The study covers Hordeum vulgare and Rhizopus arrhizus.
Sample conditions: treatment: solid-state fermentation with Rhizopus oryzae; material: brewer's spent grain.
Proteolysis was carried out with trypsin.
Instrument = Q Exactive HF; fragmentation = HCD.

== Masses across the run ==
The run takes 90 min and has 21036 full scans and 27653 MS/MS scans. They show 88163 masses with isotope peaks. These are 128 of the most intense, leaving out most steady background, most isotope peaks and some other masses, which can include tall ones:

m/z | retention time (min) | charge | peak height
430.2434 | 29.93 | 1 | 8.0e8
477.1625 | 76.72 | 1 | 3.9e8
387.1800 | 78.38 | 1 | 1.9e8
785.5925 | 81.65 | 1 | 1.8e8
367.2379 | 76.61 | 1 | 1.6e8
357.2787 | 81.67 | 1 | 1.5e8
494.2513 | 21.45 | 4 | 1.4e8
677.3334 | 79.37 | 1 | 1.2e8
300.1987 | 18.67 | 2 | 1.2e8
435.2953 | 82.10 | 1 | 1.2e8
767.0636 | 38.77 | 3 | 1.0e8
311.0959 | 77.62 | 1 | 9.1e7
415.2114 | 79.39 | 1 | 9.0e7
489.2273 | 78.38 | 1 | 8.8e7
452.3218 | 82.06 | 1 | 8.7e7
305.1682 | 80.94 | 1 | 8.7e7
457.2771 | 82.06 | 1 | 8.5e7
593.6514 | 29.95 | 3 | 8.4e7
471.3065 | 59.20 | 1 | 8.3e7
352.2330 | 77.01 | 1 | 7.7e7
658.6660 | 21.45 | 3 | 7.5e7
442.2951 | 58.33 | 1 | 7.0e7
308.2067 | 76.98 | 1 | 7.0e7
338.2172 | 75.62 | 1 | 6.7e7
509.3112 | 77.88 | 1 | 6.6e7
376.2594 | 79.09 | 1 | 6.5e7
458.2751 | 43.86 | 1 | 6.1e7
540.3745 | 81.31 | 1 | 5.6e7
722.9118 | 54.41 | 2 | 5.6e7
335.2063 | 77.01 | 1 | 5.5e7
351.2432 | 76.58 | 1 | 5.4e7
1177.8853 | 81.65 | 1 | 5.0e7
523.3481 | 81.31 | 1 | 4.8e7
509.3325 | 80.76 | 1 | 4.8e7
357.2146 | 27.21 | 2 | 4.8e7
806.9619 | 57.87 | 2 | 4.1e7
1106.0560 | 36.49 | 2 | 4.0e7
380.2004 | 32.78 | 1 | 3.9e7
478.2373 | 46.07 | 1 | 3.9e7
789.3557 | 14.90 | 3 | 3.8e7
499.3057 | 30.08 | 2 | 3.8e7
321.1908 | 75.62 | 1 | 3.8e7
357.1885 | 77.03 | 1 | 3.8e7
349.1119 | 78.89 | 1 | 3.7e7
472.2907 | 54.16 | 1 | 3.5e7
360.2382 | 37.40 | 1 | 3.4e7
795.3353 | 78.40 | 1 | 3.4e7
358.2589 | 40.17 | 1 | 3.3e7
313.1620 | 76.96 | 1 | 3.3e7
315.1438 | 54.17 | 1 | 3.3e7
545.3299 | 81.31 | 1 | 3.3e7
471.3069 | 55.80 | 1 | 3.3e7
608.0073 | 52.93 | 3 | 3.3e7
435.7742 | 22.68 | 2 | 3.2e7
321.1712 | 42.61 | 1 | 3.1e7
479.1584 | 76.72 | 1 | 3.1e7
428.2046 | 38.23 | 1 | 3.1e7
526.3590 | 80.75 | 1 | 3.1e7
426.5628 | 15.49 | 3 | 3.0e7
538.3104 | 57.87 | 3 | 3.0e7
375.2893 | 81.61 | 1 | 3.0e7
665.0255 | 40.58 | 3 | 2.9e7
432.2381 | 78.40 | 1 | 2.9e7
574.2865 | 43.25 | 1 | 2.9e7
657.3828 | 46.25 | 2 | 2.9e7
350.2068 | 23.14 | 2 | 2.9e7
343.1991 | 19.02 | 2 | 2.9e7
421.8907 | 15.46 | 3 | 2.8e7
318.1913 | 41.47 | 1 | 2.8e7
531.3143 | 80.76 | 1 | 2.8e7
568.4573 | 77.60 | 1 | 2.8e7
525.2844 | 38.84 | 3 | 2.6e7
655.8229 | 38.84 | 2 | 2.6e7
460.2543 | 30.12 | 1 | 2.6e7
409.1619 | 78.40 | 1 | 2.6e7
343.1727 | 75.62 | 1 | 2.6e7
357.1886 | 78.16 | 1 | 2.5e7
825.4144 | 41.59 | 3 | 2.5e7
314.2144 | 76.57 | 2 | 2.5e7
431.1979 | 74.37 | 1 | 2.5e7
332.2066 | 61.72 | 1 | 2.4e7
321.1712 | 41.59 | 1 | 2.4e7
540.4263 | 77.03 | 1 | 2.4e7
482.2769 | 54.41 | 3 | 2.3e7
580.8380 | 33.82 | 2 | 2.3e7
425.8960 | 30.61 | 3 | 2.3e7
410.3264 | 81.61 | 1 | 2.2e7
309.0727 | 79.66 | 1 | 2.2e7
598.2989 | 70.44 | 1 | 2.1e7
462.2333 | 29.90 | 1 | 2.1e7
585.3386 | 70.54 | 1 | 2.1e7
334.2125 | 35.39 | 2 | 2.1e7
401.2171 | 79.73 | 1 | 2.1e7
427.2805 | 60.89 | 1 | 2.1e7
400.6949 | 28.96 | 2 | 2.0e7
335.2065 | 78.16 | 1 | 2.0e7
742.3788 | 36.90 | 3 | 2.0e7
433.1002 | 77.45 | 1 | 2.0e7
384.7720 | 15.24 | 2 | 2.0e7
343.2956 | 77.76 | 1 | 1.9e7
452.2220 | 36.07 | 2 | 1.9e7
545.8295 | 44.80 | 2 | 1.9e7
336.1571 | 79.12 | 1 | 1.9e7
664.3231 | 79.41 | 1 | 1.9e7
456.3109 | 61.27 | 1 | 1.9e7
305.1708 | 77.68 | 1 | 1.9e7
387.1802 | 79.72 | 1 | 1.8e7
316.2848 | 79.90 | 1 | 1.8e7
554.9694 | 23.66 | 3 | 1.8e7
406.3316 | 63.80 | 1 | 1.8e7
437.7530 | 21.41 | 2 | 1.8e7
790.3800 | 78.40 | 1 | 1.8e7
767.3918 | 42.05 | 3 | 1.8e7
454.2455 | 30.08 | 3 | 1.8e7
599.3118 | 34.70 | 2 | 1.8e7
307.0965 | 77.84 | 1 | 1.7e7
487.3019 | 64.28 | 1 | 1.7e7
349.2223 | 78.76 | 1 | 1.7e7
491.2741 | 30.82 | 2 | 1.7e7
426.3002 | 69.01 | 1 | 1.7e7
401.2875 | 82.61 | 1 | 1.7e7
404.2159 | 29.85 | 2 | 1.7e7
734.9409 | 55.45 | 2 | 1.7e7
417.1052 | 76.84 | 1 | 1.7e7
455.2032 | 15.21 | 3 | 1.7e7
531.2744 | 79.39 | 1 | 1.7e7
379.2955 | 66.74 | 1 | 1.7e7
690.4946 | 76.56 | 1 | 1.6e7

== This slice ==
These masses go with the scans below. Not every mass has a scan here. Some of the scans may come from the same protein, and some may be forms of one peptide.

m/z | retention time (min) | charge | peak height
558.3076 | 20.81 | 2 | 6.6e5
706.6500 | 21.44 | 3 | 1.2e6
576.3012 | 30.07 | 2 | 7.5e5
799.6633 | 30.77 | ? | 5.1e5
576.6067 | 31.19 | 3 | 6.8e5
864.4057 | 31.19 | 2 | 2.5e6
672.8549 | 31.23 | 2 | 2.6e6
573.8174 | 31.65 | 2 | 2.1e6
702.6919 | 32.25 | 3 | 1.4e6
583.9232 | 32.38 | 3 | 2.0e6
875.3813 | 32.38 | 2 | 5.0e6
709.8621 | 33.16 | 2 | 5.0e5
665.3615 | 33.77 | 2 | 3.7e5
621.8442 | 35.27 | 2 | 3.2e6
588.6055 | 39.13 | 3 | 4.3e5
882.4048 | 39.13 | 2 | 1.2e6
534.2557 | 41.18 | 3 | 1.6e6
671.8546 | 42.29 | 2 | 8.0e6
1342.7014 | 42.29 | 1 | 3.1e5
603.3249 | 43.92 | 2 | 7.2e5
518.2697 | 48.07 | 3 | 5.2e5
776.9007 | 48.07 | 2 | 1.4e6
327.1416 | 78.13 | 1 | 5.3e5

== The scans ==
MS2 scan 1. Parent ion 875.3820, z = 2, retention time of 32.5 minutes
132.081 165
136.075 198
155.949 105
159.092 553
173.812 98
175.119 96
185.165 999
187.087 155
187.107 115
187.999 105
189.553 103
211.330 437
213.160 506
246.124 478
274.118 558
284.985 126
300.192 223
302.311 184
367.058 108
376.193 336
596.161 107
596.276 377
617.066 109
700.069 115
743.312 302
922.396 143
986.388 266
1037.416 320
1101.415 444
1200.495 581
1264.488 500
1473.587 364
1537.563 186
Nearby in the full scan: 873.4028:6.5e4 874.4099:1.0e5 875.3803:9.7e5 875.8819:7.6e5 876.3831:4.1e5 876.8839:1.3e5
Peptide candidates:
1. LVSWYDNEM[+15.9949]GYSNR, probability 99%
From: Glyceraldehyde-3-phosphate dehydrogenase (G6F51_004965, A0A9P6YEB5)
What each peak is: 136.075: imm Y; 159.092: imm W; 175.119: y1; 185.165: a2; 187.107: internal-VS; 213.160: b2; 246.124: internal-SW-CO; 274.118: internal-SW; 300.192: b3; 376.193: y3; 596.276: y5; 743.312: y6; 922.396: y8-CH4SO; 986.388: y8; 1101.415: y9; 1200.495: y10-CH4SO; 1264.488: y10

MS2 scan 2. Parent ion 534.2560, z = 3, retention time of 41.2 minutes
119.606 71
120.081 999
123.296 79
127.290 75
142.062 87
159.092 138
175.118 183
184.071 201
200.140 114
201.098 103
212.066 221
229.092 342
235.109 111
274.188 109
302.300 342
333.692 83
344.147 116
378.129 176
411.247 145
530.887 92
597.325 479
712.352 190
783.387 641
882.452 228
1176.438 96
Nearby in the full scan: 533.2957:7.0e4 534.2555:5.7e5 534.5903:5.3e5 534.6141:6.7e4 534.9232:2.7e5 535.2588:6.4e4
Peptide candidates:
1. NNIDDFVADWHVR, probability 99%
From: Transmembrane protein (G6F51_006721, A0A9P6YAD2)
What each peak is: 120.081: imm F; 159.092: imm W; 175.118: y1; 201.098: a2; 212.066: b2-NH3; 229.092: b2; 274.188: y2; 344.147: internal-IDD; 378.129: internal-DDF; 411.247: y3; 597.325: y4; 712.352: y5; 783.387: y6; 882.452: y7

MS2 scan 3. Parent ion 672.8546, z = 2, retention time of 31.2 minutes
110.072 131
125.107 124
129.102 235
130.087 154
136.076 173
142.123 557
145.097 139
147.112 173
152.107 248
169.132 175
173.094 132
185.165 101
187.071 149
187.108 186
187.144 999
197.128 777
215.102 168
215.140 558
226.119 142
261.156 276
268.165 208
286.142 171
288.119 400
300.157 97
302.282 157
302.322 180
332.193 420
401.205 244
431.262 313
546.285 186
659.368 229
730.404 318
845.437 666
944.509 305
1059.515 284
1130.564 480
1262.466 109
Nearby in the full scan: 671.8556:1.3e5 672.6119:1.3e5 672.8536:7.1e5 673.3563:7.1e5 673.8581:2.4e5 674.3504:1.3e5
Peptide candidates:
1. LTADVDALDVANK, probability 99%
From: Large ribosomal subunit protein uL23 N-terminal domain-containing protein (G6F51_007619, A0A9P6Y9D6)
What each peak is: 129.102: y1-H2O; 130.087: y1-NH3; 145.097: internal-TA-CO; 147.112: y1; 173.094: internal-TA; 187.071: internal-AD; 187.108: internal-DV-CO; 187.144: a2; 197.128: b2-H2O; 215.102: internal-DV; 215.140: b2; 261.156: y2; 268.165: b3-H2O; 286.142: internal-ADV; 288.119: internal-TAD; 300.157: internal-DAL; 332.193: y3; 401.205: b4; 431.262: y4; 546.285: y5; 659.368: y6; 730.404: y7; 845.437: y8; 944.509: y9; 1059.515: y10; 1130.564: y11

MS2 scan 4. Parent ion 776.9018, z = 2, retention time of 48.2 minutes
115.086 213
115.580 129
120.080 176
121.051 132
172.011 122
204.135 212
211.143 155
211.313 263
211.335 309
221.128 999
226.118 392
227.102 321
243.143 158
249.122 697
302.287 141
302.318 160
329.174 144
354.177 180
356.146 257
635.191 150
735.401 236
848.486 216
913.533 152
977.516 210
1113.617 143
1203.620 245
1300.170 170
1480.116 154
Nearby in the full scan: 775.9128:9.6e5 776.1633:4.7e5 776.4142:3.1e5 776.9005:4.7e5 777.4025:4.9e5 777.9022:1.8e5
Peptide candidates:
1. TFTPEEISAM[+15.9949]ILGK, probability 90%
From: Coatomer subunit alpha (G6F51_007745, A0A9P6Y8K4)
What each peak is: 120.080: imm F; 204.135: y2; 221.128: a2; 227.102: internal-PE; 249.122: b2; 356.146: internal-PEE; 735.401: y7; 848.486: y8; 913.533: y9-CH4SO; 977.516: y9; 1203.620: y11

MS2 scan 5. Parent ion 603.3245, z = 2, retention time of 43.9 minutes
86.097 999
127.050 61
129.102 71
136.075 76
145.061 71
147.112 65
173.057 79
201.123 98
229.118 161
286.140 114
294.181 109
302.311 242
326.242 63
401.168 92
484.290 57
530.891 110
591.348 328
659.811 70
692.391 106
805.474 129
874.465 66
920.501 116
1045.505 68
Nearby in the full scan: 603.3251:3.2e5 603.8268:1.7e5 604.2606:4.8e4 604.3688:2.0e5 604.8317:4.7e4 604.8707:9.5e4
Peptide candidates:
1. GDLDLTPSLFK, probability 99%
From: RlpA-like protein double-psi beta-barrel domain-containing protein (G6F51_010128, A0A9P7C6E3)
What each peak is: 86.097: imm L/I; 129.102: y1-H2O; 145.061: a2; 147.112: y1; 173.057: b2; 201.123: internal-SL; 229.118: internal-DL; 286.140: b3; 294.181: y2; 401.168: b4; 591.348: y5; 692.391: y6; 805.474: y7; 920.501: y8

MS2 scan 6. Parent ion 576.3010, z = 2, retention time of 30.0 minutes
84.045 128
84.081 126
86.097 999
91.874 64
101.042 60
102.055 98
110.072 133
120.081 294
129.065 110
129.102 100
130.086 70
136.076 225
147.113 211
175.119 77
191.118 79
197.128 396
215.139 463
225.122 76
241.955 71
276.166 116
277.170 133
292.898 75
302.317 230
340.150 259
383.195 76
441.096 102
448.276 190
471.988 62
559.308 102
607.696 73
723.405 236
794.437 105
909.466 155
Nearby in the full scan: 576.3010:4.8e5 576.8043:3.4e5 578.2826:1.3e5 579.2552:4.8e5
Peptide candidates:
1. EIDAFQTSLK, probability 99%
From: Isoleucine--tRNA ligase, cytoplasmic (G6F64_005755, A0A9P7BSH5)
What each peak is: 84.045: imm E-H2O; 84.081: imm K-NH3; 86.097: imm L/I; 102.055: a1; 120.081: imm F; 129.102: y1-H2O; 130.086: y1-NH3; 147.113: y1; 215.139: a2; 225.122: b2-H2O; 340.150: b3-H2O; 448.276: y4; 559.308: y5-NH3; 723.405: y6; 794.437: y7; 909.466: y8

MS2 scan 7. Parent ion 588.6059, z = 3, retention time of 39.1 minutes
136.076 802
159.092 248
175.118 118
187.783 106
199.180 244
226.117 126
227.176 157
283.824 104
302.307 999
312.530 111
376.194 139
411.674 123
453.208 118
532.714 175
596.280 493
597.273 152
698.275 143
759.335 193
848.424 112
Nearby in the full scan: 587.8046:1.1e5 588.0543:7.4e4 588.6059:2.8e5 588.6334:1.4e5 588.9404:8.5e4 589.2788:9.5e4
Peptide candidates:
1. IIAWYDNEYGYSNR, probability 90%
From: a variant or close relative of Glyceraldehyde-3-phosphate dehydrogenase (G6F51_004965, A0A9P6YEB5)
What each peak is: 136.076: imm Y; 159.092: imm W; 175.118: y1; 199.180: a2; 227.176: b2; 376.194: y3; 596.280: y5; 759.335: y6

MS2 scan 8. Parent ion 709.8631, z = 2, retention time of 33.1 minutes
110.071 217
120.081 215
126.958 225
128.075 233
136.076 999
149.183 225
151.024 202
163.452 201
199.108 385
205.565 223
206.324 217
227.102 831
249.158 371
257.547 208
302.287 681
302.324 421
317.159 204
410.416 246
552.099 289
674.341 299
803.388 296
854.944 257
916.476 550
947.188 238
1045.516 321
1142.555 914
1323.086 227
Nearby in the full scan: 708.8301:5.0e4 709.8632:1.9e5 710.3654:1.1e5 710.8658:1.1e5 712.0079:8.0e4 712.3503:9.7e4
Peptide candidates:
1. LYPELEEEGIAR, probability 90%
From: Isoleucine--tRNA ligase, cytoplasmic (G6F64_005755, A0A9P7BSH5)
What each peak is: 136.076: imm Y; 249.158: a2; 674.341: y6; 803.388: y7; 916.476: y8; 1045.516: y9; 1142.555: y10

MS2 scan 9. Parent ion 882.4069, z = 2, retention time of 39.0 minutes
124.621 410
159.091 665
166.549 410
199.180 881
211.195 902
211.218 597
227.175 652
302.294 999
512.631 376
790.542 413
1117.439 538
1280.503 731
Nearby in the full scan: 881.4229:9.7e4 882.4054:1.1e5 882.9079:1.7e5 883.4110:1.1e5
Peptide candidates:
1. IIAWYDNEYGYSNR, probability 60%
2. something else, probability 40%
From: a variant or close relative of Glyceraldehyde-3-phosphate dehydrogenase (G6F51_004965, A0A9P6YEB5), if the peptide is right
What each peak is: 159.091: imm W; 199.180: a2; 227.175: b2; 1117.439: y9; 1280.503: y10

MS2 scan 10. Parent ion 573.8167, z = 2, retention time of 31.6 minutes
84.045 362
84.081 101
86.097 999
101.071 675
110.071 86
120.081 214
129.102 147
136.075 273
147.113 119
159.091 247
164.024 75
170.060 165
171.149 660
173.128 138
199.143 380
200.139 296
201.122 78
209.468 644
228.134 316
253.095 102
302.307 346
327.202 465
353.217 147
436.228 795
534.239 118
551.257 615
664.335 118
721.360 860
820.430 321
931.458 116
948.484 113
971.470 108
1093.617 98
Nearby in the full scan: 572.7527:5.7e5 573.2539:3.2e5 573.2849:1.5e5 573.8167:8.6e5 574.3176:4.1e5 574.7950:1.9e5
Peptide candidates:
1. VVQVGIN[+0.9840]GFGR, probability 99%
From: Glyceraldehyde-3-phosphate dehydrogenase (G6F51_004965, A0A9P6YEB5)
What each peak is: 84.045: imm Q-NH3; 86.097: imm L/I; 101.071: imm Q; 120.081: imm F; 171.149: a2; 199.143: b2; 200.139: internal-VQ-CO; 228.134: internal-VQ; 327.202: b3; 436.228: y4; 551.257: y5; 664.335: y6; 721.360: y7; 820.430: y8; 931.458: y9-NH3; 948.484: y9

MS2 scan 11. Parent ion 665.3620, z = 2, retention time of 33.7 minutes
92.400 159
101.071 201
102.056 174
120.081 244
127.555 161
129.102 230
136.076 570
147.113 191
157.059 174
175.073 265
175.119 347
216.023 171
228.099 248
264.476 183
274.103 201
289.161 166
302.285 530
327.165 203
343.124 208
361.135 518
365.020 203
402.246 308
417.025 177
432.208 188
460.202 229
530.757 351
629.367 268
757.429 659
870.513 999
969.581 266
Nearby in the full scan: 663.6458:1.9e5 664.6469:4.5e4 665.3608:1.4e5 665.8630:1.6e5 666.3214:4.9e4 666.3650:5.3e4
Peptide candidates:
1. SSADVIQQVINR, probability 99%
From: K Homology domain-containing protein (G6F64_006598, A0A9P6X8N7)
What each peak is: 101.071: imm Q; 157.059: b2-H2O; 175.073: b2; 175.119: y1; 228.099: b3-H2O; 274.103: internal-SAD; 289.161: y2; 343.124: b4-H2O; 361.135: b4; 402.246: y3; 432.208: a5; 460.202: b5; 629.367: y5; 757.429: y6; 870.513: y7; 969.581: y8

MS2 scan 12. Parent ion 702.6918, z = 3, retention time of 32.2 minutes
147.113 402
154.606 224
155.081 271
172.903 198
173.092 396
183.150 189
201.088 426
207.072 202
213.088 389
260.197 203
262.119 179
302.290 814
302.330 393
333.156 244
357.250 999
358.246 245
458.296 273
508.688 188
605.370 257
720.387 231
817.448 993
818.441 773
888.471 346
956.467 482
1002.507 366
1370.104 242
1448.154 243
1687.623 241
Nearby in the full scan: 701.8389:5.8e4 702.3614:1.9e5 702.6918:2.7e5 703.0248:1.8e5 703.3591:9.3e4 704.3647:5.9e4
Peptide candidates:
1. AEAKPETTQFNAPDFTPLK with an M+1 precursor, probability 99%
From: NADH-cytochrome b5 reductase (G6F64_009224, A0A9P6X3L7)
What each peak is: 147.113: y1; 173.092: a2; 201.088: b2; 213.088: internal-PD; 260.197: y2; 262.119: internal-FN; 333.156: internal-FNA; 357.250: y3; 458.296: y4; 605.370: y5; 720.387: y6; 817.448: y7; 888.471: y8; 956.467: b9; 1002.507: y9

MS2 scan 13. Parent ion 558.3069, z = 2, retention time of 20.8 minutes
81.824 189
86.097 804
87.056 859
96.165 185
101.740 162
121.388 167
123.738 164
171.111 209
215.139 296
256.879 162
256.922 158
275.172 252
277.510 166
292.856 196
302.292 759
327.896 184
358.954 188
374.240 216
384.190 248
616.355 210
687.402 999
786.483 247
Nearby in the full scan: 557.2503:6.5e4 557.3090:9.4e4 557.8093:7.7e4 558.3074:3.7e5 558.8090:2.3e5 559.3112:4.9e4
Peptide candidates:
1. GSNAVALEVGAK, probability 90%
From: Voltage-dependent ion-selective channel (G6F51_001387, A0A9P6YMW9)
What each peak is: 86.097: imm L/I; 87.056: imm N; 275.172: y3; 374.240: y4; 687.402: y7; 786.483: y8

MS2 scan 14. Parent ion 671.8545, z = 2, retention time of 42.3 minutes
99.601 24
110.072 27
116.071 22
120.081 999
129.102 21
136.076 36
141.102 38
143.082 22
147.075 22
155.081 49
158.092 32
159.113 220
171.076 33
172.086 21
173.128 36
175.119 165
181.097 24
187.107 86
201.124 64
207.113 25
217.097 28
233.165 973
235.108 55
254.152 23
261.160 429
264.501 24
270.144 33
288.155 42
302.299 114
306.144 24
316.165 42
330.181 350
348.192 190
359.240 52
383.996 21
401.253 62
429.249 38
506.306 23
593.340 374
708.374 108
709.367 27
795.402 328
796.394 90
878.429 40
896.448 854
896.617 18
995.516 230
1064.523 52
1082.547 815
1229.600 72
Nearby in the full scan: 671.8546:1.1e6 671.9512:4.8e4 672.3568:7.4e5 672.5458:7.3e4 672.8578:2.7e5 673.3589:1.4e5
Peptide candidates:
1. LFSVTSDSFALR, probability 99%
From: Transmembrane protein (G6F51_006721, A0A9P6YAD2)
What each peak is: 120.081: imm F; 158.092: y1-NH3; 159.113: internal-SV-CO; 173.128: internal-VT-CO; 175.119: y1; 187.107: internal-SV; 201.124: internal-VT; 207.113: internal-FS-CO; 217.097: internal-FS-H2O; 233.165: a2; 235.108: internal-FS; 261.160: b2; 270.144: internal-SVT-H2O; 288.155: internal-SVT; 306.144: internal-SFA; 330.181: b3-H2O; 348.192: b3; 359.240: y3; 429.249: b4-H2O; 506.306: y4; 593.340: y5; 708.374: y6; 795.402: y7; 878.429: y8-H2O; 896.448: y8; 995.516: y9; 1082.547: y10

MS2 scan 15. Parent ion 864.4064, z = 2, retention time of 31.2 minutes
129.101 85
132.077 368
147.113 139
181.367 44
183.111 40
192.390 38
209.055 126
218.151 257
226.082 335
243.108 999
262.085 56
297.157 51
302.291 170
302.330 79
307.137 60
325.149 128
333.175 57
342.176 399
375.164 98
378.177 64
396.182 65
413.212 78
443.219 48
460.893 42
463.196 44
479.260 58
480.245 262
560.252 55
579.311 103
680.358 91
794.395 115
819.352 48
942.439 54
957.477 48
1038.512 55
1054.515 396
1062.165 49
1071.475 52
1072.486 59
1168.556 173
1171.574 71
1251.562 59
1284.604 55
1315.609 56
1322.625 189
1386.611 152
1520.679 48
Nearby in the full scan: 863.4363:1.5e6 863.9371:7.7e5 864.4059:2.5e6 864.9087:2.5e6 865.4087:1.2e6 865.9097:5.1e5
Peptide candidates:
1. NQVAM[+15.9949]NPYNTVFDAK, probability 99%
From: Coatomer subunit alpha (G6F51_007745, A0A9P6Y8K4)
What each peak is: 129.101: y1-H2O; 147.113: y1; 218.151: y2; 226.082: b2-NH3; 243.108: b2; 262.085: internal-M[+15.9949]N; 325.149: b3-NH3; 333.175: y3; 342.176: b3; 375.164: internal-NPY; 396.182: b4-NH3; 413.212: b4; 480.245: y4; 560.252: b5; 579.311: y5; 680.358: y6; 794.395: y7; 957.477: y8; 1054.515: y9; 1168.556: y10; 1315.609: y11; 1322.625: y12-CH4SO; 1386.611: y12

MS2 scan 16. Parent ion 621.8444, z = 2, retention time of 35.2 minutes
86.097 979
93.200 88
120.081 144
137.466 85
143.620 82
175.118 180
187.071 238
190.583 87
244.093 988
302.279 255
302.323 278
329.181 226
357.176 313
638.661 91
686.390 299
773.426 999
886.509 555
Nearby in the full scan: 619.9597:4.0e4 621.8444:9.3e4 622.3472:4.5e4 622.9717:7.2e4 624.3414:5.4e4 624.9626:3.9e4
Peptide candidates:
1. DAGLISGLNVQR, probability 99%
From: Coatomer subunit alpha (G6F51_007745, A0A9P6Y8K4)
What each peak is: 86.097: imm L/I; 175.118: y1; 187.071: b2; 244.093: b3; 329.181: a4; 357.176: b4; 686.390: y6; 773.426: y7; 886.509: y8

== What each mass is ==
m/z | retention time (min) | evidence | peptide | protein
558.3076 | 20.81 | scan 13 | GSNAVALEVGAK | Voltage-dependent ion-selective channel (A0A9P6YMW9)
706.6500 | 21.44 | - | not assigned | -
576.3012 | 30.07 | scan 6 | EIDAFQTSLK | Isoleucine--tRNA ligase, cytoplasmic (A0A9P7BSH5)
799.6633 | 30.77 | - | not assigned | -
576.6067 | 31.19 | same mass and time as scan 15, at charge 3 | NQVAM[+15.9949]NPYNTVFDAK | Coatomer subunit alpha (A0A9P6Y8K4)
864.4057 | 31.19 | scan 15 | NQVAM[+15.9949]NPYNTVFDAK | Coatomer subunit alpha (A0A9P6Y8K4)
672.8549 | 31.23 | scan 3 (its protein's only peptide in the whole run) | LTADVDALDVANK | Large ribosomal subunit protein uL23 N-terminal domain-containing protein (A0A9P6Y9D6) (rests on one peptide)
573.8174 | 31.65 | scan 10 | VVQVGIN[+0.9840]GFGR | Glyceraldehyde-3-phosphate dehydrogenase (A0A9P6YEB5)
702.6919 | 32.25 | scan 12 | AEAKPETTQFNAPDFTPLK with an M+1 precursor | NADH-cytochrome b5 reductase (A0A9P6X3L7)
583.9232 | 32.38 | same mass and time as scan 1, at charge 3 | LVSWYDNEM[+15.9949]GYSNR | Glyceraldehyde-3-phosphate dehydrogenase (A0A9P6YEB5)
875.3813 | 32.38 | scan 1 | LVSWYDNEM[+15.9949]GYSNR | Glyceraldehyde-3-phosphate dehydrogenase (A0A9P6YEB5)
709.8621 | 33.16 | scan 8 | LYPELEEEGIAR | Isoleucine--tRNA ligase, cytoplasmic (A0A9P7BSH5)
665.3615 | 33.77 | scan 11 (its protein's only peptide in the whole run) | SSADVIQQVINR | K Homology domain-containing protein (A0A9P6X8N7) (rests on one peptide)
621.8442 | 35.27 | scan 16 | DAGLISGLNVQR | Coatomer subunit alpha (A0A9P6Y8K4)
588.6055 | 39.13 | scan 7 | IIAWYDNEYGYSNR | a variant or close relative of Glyceraldehyde-3-phosphate dehydrogenase (A0A9P6YEB5)
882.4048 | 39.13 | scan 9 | IIAWYDNEYGYSNR (uncertain) | a variant or close relative of Glyceraldehyde-3-phosphate dehydrogenase (A0A9P6YEB5), if the peptide is right
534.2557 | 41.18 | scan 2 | NNIDDFVADWHVR | Transmembrane protein (A0A9P6YAD2)
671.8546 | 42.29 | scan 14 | LFSVTSDSFALR | Transmembrane protein (A0A9P6YAD2)
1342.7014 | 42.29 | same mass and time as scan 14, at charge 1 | LFSVTSDSFALR | Transmembrane protein (A0A9P6YAD2)
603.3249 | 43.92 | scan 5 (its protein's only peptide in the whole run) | GDLDLTPSLFK | RlpA-like protein double-psi beta-barrel domain-containing protein (A0A9P7C6E3) (rests on one peptide)
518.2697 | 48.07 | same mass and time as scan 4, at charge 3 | TFTPEEISAM[+15.9949]ILGK | Coatomer subunit alpha (A0A9P6Y8K4)
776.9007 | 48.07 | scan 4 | TFTPEEISAM[+15.9949]ILGK | Coatomer subunit alpha (A0A9P6Y8K4)
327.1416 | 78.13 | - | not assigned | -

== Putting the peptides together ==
- Scans 1, 7 and 10: 3 peptides of Glyceraldehyde-3-phosphate dehydrogenase (G6F51_004965, A0A9P6YEB5) or of its close relatives. Scan 9 may belong here too.
- Scans 2 and 14: 2 peptides of Transmembrane protein (G6F51_006721, A0A9P6YAD2). These scans cover residues 15-27 and 76-87 of its 170 residues.
- Scans 4, 15 and 16: 3 peptides of Coatomer subunit alpha (G6F51_007745, A0A9P6Y8K4). These scans cover residues 1268-1282, 1324-1337 and 1371-1382 of its 1867 residues.
- Scans 6 and 8: 2 peptides of Isoleucine--tRNA ligase, cytoplasmic (G6F64_005755, A0A9P7BSH5). These scans cover residues 22-31 and 974-985 of its 1337 residues.